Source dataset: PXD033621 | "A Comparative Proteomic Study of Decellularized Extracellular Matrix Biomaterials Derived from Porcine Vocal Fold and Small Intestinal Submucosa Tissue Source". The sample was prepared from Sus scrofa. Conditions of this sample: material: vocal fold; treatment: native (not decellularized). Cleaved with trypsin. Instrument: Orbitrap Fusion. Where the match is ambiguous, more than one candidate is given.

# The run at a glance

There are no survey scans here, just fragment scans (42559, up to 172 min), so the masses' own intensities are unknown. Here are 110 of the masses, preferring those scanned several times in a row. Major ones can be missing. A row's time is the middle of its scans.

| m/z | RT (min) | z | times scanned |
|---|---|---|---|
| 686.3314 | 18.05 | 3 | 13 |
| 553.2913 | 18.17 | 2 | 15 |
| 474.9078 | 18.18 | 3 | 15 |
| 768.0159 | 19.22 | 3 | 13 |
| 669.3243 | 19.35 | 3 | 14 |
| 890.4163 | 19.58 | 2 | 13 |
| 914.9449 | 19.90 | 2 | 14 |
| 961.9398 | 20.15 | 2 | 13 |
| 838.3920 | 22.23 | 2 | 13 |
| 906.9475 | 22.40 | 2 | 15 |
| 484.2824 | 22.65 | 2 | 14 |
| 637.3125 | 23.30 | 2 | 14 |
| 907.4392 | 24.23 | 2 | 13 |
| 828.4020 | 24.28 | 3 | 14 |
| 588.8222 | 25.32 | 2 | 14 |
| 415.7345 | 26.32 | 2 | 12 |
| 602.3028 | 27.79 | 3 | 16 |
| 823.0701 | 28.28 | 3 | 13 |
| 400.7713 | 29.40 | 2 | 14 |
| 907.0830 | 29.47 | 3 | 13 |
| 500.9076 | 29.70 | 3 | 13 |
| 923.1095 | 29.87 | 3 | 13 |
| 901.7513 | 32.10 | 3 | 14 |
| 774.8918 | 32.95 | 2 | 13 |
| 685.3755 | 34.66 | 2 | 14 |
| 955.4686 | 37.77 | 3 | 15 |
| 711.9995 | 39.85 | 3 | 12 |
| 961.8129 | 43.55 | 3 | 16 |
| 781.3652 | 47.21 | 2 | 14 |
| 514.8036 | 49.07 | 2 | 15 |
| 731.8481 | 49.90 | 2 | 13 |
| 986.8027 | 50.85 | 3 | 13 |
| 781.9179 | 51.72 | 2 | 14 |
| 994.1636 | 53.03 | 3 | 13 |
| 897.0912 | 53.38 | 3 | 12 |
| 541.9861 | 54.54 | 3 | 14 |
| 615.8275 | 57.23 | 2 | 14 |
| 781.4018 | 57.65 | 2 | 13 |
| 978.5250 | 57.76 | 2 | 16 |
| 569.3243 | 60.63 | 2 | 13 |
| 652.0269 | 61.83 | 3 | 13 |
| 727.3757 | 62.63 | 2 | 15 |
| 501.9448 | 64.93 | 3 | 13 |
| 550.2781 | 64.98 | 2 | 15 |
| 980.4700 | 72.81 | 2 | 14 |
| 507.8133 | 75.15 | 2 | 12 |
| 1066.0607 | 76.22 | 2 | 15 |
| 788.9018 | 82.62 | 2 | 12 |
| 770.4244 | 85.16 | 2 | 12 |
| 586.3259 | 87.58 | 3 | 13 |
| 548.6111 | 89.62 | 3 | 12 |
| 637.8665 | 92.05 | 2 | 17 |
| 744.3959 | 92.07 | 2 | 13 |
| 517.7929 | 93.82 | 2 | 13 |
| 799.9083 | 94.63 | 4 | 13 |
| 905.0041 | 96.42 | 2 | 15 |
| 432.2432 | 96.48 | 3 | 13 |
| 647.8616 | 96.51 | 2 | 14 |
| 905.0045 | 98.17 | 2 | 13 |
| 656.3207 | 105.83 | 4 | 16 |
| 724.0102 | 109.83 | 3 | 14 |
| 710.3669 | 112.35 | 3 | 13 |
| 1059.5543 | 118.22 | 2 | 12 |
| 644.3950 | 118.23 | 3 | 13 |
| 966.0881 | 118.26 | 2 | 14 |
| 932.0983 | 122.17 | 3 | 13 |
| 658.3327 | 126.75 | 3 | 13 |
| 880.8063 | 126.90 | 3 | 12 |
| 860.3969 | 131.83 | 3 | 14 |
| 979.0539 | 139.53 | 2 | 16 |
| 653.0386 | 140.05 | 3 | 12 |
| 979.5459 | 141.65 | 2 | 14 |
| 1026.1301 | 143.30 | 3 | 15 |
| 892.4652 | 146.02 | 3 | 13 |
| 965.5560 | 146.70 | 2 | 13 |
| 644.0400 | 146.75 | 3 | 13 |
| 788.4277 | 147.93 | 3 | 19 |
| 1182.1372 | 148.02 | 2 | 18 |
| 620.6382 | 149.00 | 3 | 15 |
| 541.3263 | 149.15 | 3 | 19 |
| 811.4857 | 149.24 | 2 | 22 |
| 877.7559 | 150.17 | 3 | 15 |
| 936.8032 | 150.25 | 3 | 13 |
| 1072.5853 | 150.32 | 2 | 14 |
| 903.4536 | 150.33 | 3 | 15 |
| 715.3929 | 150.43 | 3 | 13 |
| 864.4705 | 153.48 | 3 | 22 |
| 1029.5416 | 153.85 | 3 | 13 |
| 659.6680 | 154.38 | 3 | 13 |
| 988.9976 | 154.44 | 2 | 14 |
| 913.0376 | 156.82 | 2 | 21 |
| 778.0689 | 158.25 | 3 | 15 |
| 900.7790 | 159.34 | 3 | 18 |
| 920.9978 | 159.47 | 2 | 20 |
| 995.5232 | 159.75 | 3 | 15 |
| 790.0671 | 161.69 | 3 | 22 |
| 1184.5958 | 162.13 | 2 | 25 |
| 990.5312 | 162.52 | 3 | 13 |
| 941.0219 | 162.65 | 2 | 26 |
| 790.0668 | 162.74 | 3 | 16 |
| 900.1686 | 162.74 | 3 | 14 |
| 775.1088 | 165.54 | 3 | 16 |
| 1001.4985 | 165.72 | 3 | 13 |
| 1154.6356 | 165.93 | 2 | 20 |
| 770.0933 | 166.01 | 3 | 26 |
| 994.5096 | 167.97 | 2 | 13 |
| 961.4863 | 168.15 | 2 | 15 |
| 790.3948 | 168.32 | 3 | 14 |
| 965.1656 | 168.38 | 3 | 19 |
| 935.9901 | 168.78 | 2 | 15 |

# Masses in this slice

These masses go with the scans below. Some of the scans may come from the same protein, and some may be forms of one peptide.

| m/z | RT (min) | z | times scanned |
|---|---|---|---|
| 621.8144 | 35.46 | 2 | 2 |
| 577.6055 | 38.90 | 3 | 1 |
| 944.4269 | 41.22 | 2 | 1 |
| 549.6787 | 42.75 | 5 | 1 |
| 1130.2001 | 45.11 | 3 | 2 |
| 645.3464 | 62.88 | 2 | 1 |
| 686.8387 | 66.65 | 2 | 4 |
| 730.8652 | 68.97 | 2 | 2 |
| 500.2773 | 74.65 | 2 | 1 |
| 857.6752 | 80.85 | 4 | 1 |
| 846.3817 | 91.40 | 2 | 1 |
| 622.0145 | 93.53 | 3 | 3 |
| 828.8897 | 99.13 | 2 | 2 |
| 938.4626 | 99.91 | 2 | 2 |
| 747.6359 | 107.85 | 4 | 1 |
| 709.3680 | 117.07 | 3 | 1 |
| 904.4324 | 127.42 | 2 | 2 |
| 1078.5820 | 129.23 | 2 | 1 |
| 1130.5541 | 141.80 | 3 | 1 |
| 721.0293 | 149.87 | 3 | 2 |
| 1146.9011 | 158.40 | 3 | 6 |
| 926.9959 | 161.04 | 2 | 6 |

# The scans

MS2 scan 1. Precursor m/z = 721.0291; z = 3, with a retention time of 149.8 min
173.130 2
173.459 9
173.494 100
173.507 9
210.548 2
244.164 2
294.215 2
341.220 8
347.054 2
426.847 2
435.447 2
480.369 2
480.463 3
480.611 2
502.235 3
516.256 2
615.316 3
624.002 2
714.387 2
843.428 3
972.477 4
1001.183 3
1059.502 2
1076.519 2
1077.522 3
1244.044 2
Peptide: TDVNKIEEFLEEVLC(+58.01)PPK (0.90)
Peak labels: y2 +PK (244.164), y3 +P (341.220), y4 +C(+58.01) (502.235), y5 +L (615.316), y6 +V (714.387), y7 +E (843.428), y8 +E (972.477), b9 (1076.519), b9-17 (1059.502), b9+i (1077.522)

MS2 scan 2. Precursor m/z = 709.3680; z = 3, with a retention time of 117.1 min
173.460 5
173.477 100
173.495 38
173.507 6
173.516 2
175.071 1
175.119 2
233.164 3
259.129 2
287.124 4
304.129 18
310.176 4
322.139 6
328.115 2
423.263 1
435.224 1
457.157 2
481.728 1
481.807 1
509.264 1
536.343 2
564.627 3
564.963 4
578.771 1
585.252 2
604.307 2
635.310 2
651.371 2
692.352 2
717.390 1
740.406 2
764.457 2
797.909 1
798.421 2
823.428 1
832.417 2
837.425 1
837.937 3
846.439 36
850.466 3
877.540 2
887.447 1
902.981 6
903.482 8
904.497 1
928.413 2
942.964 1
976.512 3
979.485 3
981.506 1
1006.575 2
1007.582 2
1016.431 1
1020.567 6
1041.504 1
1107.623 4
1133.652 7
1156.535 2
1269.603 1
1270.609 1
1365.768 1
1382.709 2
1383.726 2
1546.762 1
Peptide: SSFLPDDEKTELLDLLYK (0.99)
Peak labels: y2 +YK (310.176), y3 +L (423.263), y4 +L (536.343), y5 +D (651.371), y6 +L (764.457), y7 +L (877.540), y8 +E (1006.575), y9 +T (1107.623), y12(2+) +DEK (740.406), y13(2+) +D (797.909), y14(2+) +P (846.439), y15(2+) +L (902.981), y16(2+) +F (976.512), b2 +SS (175.071), b3 +F (322.139), b4 +L (435.224), y14-18(2+) (837.425), y14-17(2+) (837.937), b3-18 (304.129), internal PDD (328.115), internal PDDE (457.157), internal PDDEK (585.252), y15(2+)+i (903.482), y8+i (1007.582)

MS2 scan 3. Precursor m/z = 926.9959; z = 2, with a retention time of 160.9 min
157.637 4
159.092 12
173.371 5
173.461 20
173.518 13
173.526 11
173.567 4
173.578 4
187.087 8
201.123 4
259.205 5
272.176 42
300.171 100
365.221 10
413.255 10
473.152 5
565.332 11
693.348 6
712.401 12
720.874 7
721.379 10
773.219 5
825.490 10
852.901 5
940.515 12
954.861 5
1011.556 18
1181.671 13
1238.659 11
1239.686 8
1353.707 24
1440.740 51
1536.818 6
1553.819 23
Peptide: IWISN(+0.98)GGLADLFTVFAK (0.98)
Peak labels: y3 +FAK (365.221), y5 +TV (565.332), y6 +F (712.401), y7 +L (825.490), y8 +D (940.515), y9 +A (1011.556), y11 +GL (1181.671), y13 +N(+0.98)G (1353.707), y14 +S (1440.740), y14(2+) (720.874), y15 +I (1553.819), b2 +IW (300.171), b3 +I (413.255), y2-17 (201.123), y15-17 (1536.818), a2 (272.176), immonium W (159.092), y14(2+)+i (721.379)

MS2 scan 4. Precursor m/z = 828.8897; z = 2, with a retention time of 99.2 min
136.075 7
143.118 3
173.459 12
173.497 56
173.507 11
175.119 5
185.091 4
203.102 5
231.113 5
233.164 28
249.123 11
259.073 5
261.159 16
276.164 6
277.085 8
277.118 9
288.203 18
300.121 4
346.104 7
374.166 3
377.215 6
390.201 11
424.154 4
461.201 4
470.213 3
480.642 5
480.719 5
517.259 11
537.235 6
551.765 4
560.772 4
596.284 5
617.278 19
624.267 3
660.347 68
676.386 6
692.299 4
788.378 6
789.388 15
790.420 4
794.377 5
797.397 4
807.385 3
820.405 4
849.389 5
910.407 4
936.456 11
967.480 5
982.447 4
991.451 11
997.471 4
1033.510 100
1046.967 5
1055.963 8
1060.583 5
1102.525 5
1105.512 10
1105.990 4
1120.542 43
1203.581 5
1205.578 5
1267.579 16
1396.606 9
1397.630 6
Peptide: LFEM(+15.99)SPFEPWTTR (0.99)
Peak labels: y1 +R (175.119), y2 +T (276.164), y3 +T (377.215), y5 +PW (660.347), y6 +E (789.388), y7 +F (936.456), y8 +P (1033.510), y8(2+) (517.259), y9 +S (1120.542), y9(2+) (560.772), y10 +M(+15.99) (1267.579), y11 +E (1396.606), b2 +LF (261.159), b3 +E (390.201), b4 +M(+15.99) (537.235), b5 +S (624.267), y9-18 (1102.525), y9-18(2+) (551.765), y10-64 (1203.581), a2 (233.164), internal SP (185.091), internal TT (203.102), internal FE-28 (249.123), internal EM(+15.99)-18 (259.073), internal EM(+15.99) (277.085), internal FE (277.118), internal FEM(+15.99) (424.154), internal SPFE (461.201)

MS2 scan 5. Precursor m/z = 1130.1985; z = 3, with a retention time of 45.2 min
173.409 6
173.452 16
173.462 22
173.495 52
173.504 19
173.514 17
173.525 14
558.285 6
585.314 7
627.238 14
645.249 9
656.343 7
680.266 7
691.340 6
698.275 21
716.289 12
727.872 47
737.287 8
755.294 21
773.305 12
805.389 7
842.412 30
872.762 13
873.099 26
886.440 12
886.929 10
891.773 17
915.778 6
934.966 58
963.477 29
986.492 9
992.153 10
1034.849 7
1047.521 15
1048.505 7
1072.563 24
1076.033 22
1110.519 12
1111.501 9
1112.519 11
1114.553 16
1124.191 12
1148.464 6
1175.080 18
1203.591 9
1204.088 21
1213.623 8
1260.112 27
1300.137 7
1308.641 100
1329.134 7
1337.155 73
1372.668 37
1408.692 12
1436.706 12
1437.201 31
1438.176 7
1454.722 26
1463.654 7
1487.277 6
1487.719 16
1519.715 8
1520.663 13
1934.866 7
Peptide: not identified

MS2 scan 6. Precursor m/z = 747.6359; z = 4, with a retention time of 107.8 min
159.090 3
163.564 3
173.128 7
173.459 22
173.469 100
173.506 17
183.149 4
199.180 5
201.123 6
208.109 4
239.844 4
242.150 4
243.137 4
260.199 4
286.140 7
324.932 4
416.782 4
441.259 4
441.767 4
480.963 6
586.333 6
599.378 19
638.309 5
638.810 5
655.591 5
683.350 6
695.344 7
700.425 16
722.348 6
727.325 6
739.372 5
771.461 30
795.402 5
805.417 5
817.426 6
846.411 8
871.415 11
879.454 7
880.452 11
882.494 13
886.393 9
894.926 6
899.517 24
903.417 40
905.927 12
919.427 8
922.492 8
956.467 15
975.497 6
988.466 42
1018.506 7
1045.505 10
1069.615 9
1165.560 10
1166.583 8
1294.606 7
Peptide: VHM(+15.99)SDM(+15.99)TLPHLPGLEDLGIQATPLELK (0.90)
Peak labels: y2 +LK (260.199), y5 +PLE (599.378), y6 +T (700.425), y7 +A (771.461), y8 +Q (899.517), y10 +GI (1069.615), b11 (1294.606), b16(2+) (903.417), b18(2+) +LG (988.466), y8-17 (882.494), y8-18(2+) (441.259), internal DLG (286.140)

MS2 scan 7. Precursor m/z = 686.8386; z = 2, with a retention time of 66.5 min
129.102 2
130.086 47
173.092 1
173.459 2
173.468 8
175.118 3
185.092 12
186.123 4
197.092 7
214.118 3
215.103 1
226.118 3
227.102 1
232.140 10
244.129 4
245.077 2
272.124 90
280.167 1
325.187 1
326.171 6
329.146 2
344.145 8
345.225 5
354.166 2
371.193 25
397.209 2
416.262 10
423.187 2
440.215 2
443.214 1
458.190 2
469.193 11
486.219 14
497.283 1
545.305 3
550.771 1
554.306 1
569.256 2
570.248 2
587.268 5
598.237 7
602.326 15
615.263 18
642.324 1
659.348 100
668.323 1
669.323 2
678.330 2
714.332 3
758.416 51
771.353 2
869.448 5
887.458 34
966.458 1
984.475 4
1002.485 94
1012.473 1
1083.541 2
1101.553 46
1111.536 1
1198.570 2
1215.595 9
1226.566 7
Peptide: LEQDEEQRLGR (0.40)
Peak labels: y1 +R (175.118), y2 +G (232.140), y3 +L (345.225), b3 +LEQ (371.193), b4 +D (486.219), b5 +E (615.263), b10 (1198.570), y8-18 (984.475), b3-17 (354.166), b4-17 (469.193), b5-17 (598.237), a5 (587.268), parent-17(2+) (678.330)

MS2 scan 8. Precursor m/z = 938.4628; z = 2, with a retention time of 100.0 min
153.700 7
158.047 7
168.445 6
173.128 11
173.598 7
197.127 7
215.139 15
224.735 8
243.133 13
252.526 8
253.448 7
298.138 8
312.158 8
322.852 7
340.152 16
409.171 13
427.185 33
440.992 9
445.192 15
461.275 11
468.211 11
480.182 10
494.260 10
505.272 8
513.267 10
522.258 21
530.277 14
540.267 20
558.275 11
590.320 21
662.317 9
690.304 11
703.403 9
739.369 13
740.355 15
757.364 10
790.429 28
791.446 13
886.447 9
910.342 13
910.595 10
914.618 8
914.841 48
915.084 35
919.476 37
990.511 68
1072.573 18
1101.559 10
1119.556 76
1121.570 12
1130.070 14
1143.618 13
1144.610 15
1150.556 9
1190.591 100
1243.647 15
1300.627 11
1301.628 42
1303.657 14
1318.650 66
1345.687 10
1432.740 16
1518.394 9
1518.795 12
Peptide: ELDSLQAEAESLENTVK (0.99)
Peak labels: y4 (461.275), y5 +E (590.320), y6 +L (703.403), y7 +S (790.429), y8 +E (919.476), y9 +A (990.511), y10 +E (1119.556), y11 +A (1190.591), y12 +Q (1318.650), b2 +EL (243.133), b4 +DS (445.192), b5 +L (558.275), b7 +QA (757.364), y10-18 (1101.559), y12-18 (1300.627), y12-17 (1301.628), b3-18 (340.152), b4-18 (427.185), b5-18 (540.267), b7-18 (739.369), b7-17 (740.355), a2 (215.139)

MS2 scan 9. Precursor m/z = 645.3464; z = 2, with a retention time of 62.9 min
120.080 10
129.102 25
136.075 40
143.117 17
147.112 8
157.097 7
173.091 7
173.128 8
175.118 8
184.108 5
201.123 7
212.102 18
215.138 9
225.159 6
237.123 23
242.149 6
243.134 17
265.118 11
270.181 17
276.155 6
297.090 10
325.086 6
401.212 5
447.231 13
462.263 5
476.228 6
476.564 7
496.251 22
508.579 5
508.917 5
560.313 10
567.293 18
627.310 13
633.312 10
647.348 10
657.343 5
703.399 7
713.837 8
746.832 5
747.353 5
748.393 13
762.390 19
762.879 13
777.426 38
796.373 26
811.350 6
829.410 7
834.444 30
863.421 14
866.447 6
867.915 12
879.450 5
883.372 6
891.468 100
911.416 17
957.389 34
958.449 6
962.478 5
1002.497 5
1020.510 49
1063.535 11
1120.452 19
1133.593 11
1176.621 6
Peptide: GVLEGGPLAGTYR (0.99)
Peak labels: y1 +R (175.118), y4 +GTY (496.251), y5 +A (567.293), y7 +PL (777.426), y8 +G (834.444), y9 +G (891.468), y10 +E (1020.510), y11 +L (1133.593), b2 +GV (157.097), b3 +L (270.181), y10-18 (1002.497), a2 (129.102), internal GGP (212.102), internal LE-28 (215.138), internal TY-28 (237.123), internal LAG (242.149), internal LE (243.134), internal TY (265.118), immonium Y (136.075)

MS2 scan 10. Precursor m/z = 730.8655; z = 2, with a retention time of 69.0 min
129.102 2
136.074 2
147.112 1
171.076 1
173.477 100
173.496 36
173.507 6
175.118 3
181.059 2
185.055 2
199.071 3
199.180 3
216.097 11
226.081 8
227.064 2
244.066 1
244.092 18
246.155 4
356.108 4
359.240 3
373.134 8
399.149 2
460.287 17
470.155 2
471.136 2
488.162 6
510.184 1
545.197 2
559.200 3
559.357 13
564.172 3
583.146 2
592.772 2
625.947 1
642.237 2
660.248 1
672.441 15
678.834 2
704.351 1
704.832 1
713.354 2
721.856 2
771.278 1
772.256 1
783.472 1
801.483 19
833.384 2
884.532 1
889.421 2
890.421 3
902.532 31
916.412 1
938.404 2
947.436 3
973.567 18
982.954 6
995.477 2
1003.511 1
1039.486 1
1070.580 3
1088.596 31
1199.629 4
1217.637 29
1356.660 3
Peptide: NEEDATELVTLAR (0.99)
Peak labels: y1 +R (175.118), y2 +A (246.155), y3 +L (359.240), y4 +T (460.287), y5 +V (559.357), y6 +L (672.441), y7 +E (801.483), y8 +T (902.532), y9 +A (973.567), y10 +D (1088.596), y11 +E (1217.637), b2 +NE (244.092), b3 +E (373.134), b4 +D (488.162), b5 +A (559.200), b6 +T (660.248), y7-18 (783.472), y10-18 (1070.580), y11-18 (1199.629), b2-18 (226.081), b2-17 (227.064), b3-17 (356.108), b4-18 (470.155), b4-17 (471.136), b6-18 (642.237), b7-18 (771.278), b7-17 (772.256), a2 (216.097), parent-18(2+) (721.856)

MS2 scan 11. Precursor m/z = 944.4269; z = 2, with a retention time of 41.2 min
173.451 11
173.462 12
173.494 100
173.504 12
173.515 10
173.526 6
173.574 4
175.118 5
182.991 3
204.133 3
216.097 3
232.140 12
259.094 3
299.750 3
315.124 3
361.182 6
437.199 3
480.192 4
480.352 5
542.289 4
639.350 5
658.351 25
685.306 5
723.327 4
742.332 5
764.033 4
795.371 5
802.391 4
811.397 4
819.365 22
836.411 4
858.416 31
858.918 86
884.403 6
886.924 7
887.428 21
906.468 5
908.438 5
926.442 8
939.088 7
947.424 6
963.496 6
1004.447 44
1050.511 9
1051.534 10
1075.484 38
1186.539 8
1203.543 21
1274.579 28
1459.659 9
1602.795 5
Peptide: GLEEGQAQAGQC(+58.01)PSLEGR (0.99)
Peak labels: y1 +R (175.118), y2 +G (232.140), y3 +E (361.182), y6 +PSL (658.351), y7 +C(+58.01) (819.365), y8 +Q (947.424), y9 +G (1004.447), y10 +A (1075.484), y11 +Q (1203.543), y12 +A (1274.579), y14 +GQ (1459.659), b9 (884.403), b8-18 (795.371)

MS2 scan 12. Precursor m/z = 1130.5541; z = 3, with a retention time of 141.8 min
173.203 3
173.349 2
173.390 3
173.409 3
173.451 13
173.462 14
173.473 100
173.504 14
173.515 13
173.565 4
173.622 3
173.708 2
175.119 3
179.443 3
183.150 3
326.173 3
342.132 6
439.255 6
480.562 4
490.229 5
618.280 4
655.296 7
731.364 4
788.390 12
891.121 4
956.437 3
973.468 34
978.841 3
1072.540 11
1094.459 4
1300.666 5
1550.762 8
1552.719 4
Peptide: VEPIPWNQAEGDLTPDEVVDLVGQGLQEGER (0.90)
Peak labels: y1 +R (175.119), y4 +EGE (490.229), y5 +Q (618.280), y6 +L (731.364), y7 +G (788.390), y9 +GQ (973.468), y10 +V (1072.540), y12 +DL (1300.666), b3 +VEP (326.173), b4 +I (439.255), b14 (1550.762), y9-17 (956.437), internal PDE (342.132), internal PDEVVD (655.296)

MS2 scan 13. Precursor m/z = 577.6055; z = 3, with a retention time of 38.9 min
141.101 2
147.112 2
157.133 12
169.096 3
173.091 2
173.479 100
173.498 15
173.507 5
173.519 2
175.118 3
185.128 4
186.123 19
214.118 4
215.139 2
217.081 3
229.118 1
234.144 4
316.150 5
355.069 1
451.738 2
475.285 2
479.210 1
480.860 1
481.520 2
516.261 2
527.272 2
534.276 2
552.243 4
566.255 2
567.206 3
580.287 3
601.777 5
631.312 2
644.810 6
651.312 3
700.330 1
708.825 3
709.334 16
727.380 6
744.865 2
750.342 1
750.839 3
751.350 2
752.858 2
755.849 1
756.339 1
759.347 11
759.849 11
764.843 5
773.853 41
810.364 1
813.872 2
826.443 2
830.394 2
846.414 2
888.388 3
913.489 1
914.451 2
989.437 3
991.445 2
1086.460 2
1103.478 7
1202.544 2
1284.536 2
Peptide: NVTDVVNTC(+58.01)HDAGISK (0.99)
Peak labels: y1 +K (147.112), y2 +S (234.144), y5 +AGI (475.285), y7 +HD (727.380), y8 +C(+58.01) (888.388), y9 +T (989.437), y10 +N (1103.478), y10(2+) (552.243), y11 +V (1202.544), y11(2+) (601.777), y12(2+) +V (651.312), y13(2+) +D (708.825), y14(2+) +T (759.347), b2 +NV (214.118), y10-17 (1086.460), y14-18(2+) (750.342), y14-17(2+) (750.839), a2 (186.123), internal VTD (316.150), y14(2+)+i (759.849)

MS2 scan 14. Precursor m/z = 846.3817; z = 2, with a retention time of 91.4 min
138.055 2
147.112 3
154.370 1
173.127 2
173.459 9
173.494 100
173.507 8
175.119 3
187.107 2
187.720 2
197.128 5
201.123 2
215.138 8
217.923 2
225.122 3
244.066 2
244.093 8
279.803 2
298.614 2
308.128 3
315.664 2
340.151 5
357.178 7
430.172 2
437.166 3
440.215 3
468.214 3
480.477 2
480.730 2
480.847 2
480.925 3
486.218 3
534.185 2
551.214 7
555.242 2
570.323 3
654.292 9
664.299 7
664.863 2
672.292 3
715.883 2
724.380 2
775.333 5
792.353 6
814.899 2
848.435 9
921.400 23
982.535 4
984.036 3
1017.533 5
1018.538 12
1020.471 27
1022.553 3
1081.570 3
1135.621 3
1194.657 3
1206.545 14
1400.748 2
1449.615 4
Peptide: ELDQWVEQLNEC(+58.01)K (0.99)
Peak labels: y1 +K (147.112), y2 +C(+58.01) (308.128), y3 +E (437.166), y4 +N (551.214), y5 +L (664.299), y6 +Q (792.353), y7 +E (921.400), y8 +V (1020.471), y9 +W (1206.545), y11 +DQ (1449.615), b4 (486.218), b5 +W (672.292), y4-17 (534.185), y6-17 (775.333), b2-18 (225.122), b3-18 (340.151), b4-18 (468.214), b5-18 (654.292), a2 (215.138), internal LDQ (357.178), internal DQW (430.172)

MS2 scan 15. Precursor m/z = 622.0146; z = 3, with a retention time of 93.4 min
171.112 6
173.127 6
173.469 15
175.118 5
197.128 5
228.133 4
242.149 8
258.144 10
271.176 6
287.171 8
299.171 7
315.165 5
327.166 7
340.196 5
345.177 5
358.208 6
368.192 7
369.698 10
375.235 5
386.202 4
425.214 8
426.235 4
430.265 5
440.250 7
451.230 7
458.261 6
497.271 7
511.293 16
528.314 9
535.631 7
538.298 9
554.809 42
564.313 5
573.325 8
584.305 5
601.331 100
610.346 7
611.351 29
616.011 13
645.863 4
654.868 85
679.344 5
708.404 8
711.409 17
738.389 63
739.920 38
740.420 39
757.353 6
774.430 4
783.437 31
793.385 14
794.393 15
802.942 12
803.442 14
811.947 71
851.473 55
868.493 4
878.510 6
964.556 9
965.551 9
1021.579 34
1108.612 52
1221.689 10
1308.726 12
Peptide: AGLGSGLSLSGIIHPELSR (0.99)
Peak labels: y1 +R (175.118), y3 +LS (375.235), y5 +PE (601.331), y6 +H (738.389), y6(2+) (369.698), y7 +I (851.473), y8 +I (964.556), y9 +G (1021.579), y9(2+) (511.293), y10 +S (1108.612), y10(2+) (554.809), y11 +L (1221.689), y11(2+) (611.351), y12 +S (1308.726), y12(2+) (654.868), y13(2+) +L (711.409), y14(2+) +G (739.920), y15(2+) +S (783.437), y16(2+) +G (811.947), y17(2+) +L (868.493), b3 +AGL (242.149), b4 +G (299.171), b5 +S (386.202), y3-17 (358.208), y5-17 (584.305), y12-18(2+) (645.863), y15-18(2+) (774.430), y16-18(2+) (802.942), b5-18 (368.192), b6-18 (425.214), b7-18 (538.298), a4 (271.176), parent-18(3+) (616.011), internal GL (171.112), internal GLG (228.133), internal LGS (258.144), internal GLGS (315.165), internal SGLS (345.177), y14(2+)+i (740.420), y16-18(2+)+i (803.442), y8+i (965.551)

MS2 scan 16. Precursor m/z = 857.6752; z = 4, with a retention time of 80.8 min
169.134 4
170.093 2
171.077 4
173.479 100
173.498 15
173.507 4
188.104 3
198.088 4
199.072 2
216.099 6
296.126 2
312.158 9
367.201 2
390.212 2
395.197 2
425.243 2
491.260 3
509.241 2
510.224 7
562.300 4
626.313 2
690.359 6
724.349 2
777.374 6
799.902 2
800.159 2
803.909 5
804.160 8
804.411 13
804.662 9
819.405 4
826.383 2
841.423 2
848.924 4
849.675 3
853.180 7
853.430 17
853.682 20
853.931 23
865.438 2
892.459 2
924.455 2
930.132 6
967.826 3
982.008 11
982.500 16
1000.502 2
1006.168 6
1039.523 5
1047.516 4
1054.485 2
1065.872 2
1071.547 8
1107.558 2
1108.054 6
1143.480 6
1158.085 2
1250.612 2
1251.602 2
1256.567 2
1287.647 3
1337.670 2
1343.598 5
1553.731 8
Peptide: QSPVDINTSTAVHDPALKPLSLC(+58.01)YEQATSQR (0.99)
Peak labels: y3 +SQR (390.212), y4 +T (491.260), y5 +A (562.300), y6 +Q (690.359), y7 +E (819.405), y9 +C(+58.01)Y (1143.480), y10 +L (1256.567), y11 +S (1343.598), y13 +PL (1553.731), y13(2+) (777.374), y14(2+) +K (841.423), y17(2+) +PAL (982.008), y18(2+) +D (1039.523), y19(2+) +H (1108.054), y24(2+) (1337.670), y25(3+) +N (930.132), y26(3+) +I (967.826), y27(3+) +D (1006.168), y29(3+) +PV (1071.547), y29(4+) (803.909), b2 +QS (216.099), b2-18 (198.088), b2-17 (199.072), b3-17 (296.126), b4-17 (395.197), b5-18 (509.241), b5-17 (510.224), b9-18 (924.455), b14-18(2+) (724.349), b17-17(2+) (865.438), a2 (188.104), parent-18(4+) (853.180), parent-17(4+) (853.430), internal PVD (312.158), internal PVDI (425.243), y29(4+)+i (804.160), y29(4+)+2i (804.411), y29(4+)+3i (804.662), parent-17(4+)+i (853.682), parent-17(4+)+2i (853.931)

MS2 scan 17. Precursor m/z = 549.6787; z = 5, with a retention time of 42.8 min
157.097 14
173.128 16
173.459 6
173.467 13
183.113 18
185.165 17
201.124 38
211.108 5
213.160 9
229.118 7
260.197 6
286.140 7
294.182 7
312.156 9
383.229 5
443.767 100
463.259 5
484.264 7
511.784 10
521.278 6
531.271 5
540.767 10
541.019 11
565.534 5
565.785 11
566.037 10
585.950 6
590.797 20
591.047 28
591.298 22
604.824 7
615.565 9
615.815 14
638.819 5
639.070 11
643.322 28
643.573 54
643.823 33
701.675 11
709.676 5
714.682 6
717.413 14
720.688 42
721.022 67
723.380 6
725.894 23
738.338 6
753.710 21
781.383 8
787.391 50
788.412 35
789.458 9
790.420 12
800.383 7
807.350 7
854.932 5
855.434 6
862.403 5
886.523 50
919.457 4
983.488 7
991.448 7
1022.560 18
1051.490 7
Peptide: GVEVTVGHEQEEGGKWPHAGTAEVIK (0.99)
Peak labels: y2 +IK (260.197), y7 (717.413), y9(2+) +HA (463.259), y10 +P (1022.560), y10(2+) (511.784), y11(2+) +W (604.824), y14(2+) +GGK (725.894), y14(3+) (484.264), y15(2+) +E (790.420), y16(2+) +E (854.932), y18(2+) +EQ (983.488), y19(3+) +H (701.675), y20(3+) +G (720.688), y21(3+) +V (753.710), y22(3+) +T (787.391), b2 +GV (157.097), b3 +E (286.140), y20(3+)+i (721.022), y16(2+)+i (855.434)

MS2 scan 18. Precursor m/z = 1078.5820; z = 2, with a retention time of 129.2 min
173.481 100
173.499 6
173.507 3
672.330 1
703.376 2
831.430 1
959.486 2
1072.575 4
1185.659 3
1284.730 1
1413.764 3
Peptide: VESLSQVEVILQQSAADIAR (0.90)
Peak labels: y7 (703.376), y8 +Q (831.430), y9 +Q (959.486), y10 +L (1072.575), y11 +I (1185.659), y12 +V (1284.730), y13 +E (1413.764)

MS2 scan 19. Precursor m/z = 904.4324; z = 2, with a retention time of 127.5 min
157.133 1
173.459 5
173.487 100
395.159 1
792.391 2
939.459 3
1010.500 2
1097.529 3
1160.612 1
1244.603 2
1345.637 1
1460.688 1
Peptide: ALYDTFSAFGNILSC(+58.01)K (0.90)
Peak labels: y3 +SC(+58.01)K (395.159), y7 (792.391), y8 +F (939.459), y9 +A (1010.500), y10 +S (1097.529), y11 +F (1244.603), y12 +T (1345.637), y13 +D (1460.688), a2 (157.133)

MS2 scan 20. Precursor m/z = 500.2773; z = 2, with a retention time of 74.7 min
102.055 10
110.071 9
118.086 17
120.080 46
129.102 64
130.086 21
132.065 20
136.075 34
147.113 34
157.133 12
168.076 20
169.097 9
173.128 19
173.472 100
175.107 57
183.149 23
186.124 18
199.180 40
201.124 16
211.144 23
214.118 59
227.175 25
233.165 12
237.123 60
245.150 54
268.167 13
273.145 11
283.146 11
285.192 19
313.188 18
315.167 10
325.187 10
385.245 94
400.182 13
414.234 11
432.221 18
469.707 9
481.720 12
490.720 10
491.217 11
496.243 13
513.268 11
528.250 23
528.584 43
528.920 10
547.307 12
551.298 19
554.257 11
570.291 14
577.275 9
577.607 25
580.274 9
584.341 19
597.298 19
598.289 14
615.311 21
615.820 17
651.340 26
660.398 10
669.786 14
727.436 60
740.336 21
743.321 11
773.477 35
Peptide: GGVVTSNPLGV (0.99)
Peak labels: y1 +V (118.086), y2 +G (175.107), y4 +PL (385.245), b3 +GGV (214.118), b4 +V (313.188), b5 +T (414.234), b7 +SN (615.311), b7-18 (597.298), b7-17 (598.289), a3 (186.124), a4 (285.192), internal PLG (268.167), internal NPL (325.187), internal TSNP (400.182)

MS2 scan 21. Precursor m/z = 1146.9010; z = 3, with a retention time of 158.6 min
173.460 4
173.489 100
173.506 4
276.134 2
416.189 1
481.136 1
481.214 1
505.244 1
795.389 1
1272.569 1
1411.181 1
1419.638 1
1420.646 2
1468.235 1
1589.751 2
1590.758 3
Peptide: FQSAAIGALQEASEAYLVGLFEDTNLC(+58.01)AIHAK (0.60)
Peak labels: y11 (1272.569), y12 +F (1419.638), y14 +GL (1589.751), y14(2+) (795.389), y26(2+) (1411.181), b2 +FQ (276.134), b5 +SAA (505.244), b4-18 (416.189), y12+i (1420.646), y14+i (1590.758)

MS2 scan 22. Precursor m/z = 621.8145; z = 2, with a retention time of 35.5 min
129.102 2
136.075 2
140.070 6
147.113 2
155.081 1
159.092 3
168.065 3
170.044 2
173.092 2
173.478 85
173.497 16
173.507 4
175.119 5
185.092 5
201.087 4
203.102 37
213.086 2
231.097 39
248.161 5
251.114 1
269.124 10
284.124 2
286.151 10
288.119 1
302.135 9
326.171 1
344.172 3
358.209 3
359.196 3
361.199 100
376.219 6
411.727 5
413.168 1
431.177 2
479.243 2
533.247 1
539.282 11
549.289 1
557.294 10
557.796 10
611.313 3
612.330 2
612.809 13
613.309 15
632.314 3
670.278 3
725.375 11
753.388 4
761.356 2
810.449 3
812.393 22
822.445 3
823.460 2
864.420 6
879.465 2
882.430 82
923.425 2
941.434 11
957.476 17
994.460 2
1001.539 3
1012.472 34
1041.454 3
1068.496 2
Peptide: ERPVEVGDWR (0.99)
Peak labels: y1 +R (175.119), y2 +W (361.199), y4 +GD (533.247), y5 +V (632.314), y6 +E (761.356), y8 +PV (957.476), y8(2+) (479.243), y9(2+) +R (557.294), b2 +ER (286.151), b5 +PVE (611.313), b8 +VGD (882.430), y2-17 (344.172), b2-17 (269.124), b8-18 (864.420), parent-18(2+) (612.809), internal PVE (326.171), immonium W (159.092), y9(2+)+i (557.796), parent-18(2+)+i (613.309)
Probably co-isolated: TEAESWYQTK, charge 2, m/z 621.79; its peaks: y1 (147.113), b2 (231.097), y2 (248.161), b3 (302.135), y3 (376.219), b4 (431.177), y4 (539.282), y6 (812.393), y7 (941.434), y8 (1012.472)

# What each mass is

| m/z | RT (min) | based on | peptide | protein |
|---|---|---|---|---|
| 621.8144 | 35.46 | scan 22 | ERPVEVGDWR | TNNI1 |
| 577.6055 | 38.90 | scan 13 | NVTDVVNTC(+58.01)HDAGISK | RTCB |
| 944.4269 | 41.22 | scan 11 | GLEEGQAQAGQC(+58.01)PSLEGR | EMILIN1 |
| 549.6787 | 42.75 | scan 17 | GVEVTVGHEQEEGGKWPHAGTAEVIK | DJ-1/PfpI domain-containing protein (A0A8D0VPR7) |
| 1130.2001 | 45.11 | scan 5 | no label | - |
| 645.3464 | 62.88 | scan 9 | GVLEGGPLAGTYR | CA2 |
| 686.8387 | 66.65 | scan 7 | LEQDEEQRLGR (only a guess) | - |
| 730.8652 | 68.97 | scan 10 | NEEDATELVTLAR | UBA1 |
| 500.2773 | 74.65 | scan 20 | GGVVTSNPLGV | ACADVL |
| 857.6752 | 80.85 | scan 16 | QSPVDINTSTAVHDPALKPLSLC(+58.01)YEQATSQR | CA2 |
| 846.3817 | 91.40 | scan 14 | ELDQWVEQLNEC(+58.01)K | Serine/threonine-protein phosphatase (A0A8D1JFD8) |
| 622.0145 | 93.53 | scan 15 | AGLGSGLSLSGIIHPELSR | ACADVL |
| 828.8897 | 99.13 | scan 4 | LFEM(+15.99)SPFEPWTTR | a variant or close relative of NDUFA9 |
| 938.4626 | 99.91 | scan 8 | ELDSLQAEAESLENTVK | Laminin subunit beta-1 (A0A8D1QYF3) |
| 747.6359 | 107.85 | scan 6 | VHM(+15.99)SDM(+15.99)TLPHLPGLEDLGIQATPLELK | NDUFA9 |
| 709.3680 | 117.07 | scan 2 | SSFLPDDEKTELLDLLYK | Adenosine deaminase (A0A8D0QAV3) |
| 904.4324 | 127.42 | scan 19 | ALYDTFSAFGNILSC(+58.01)K | PABPC1 |
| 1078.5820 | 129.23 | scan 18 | VESLSQVEVILQQSAADIAR | Laminin subunit beta-1 (A0A8D1QYF3) |
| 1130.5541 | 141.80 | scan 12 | VEPIPWNQAEGDLTPDEVVDLVGQGLQEGER | Adenosine deaminase (A0A8D0QAV3) |
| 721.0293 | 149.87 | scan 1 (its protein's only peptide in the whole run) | TDVNKIEEFLEEVLC(+58.01)PPK | CLIC4 (rests on one peptide) |
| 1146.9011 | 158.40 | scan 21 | FQSAAIGALQEASEAYLVGLFEDTNLC(+58.01)AIHAK (uncertain) | H3-3A, if the peptide is right |
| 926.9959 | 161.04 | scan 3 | IWISN(+0.98)GGLADLFTVFAK | ACADVL |

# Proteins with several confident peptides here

- Scans 2 and 12: 2 peptides of Adenosine deaminase (A0A8D0QAV3). These scans cover residues 147-177 and 479-496 of its 510 residues.
- Scans 3, 15 and 20: 3 peptides of Very long-chain specific acyl-CoA dehydrogenase, mitochondrial (ACADVL, A0A8D1QAI8). These scans cover residues 479-495, 744-762 and 876-886 of its 886 residues.
- Scans 4 and 6: 2 peptides of NADH dehydrogenase [ubiquinone] 1 alpha subcomplex subunit 9, mitochondrial (NDUFA9, A0A287AE88) or of its close relatives.
- Scans 8 and 18: 2 peptides of Laminin subunit beta-1 (A0A8D1QYF3). These scans cover residues 1378-1394 and 1645-1664 of its 1848 residues.
- Scans 9 and 16: 2 peptides of Carbonic anhydrase (CA2, A0A8D0JUY7). These scans cover residues 73-103 and 122-134 of its 305 residues.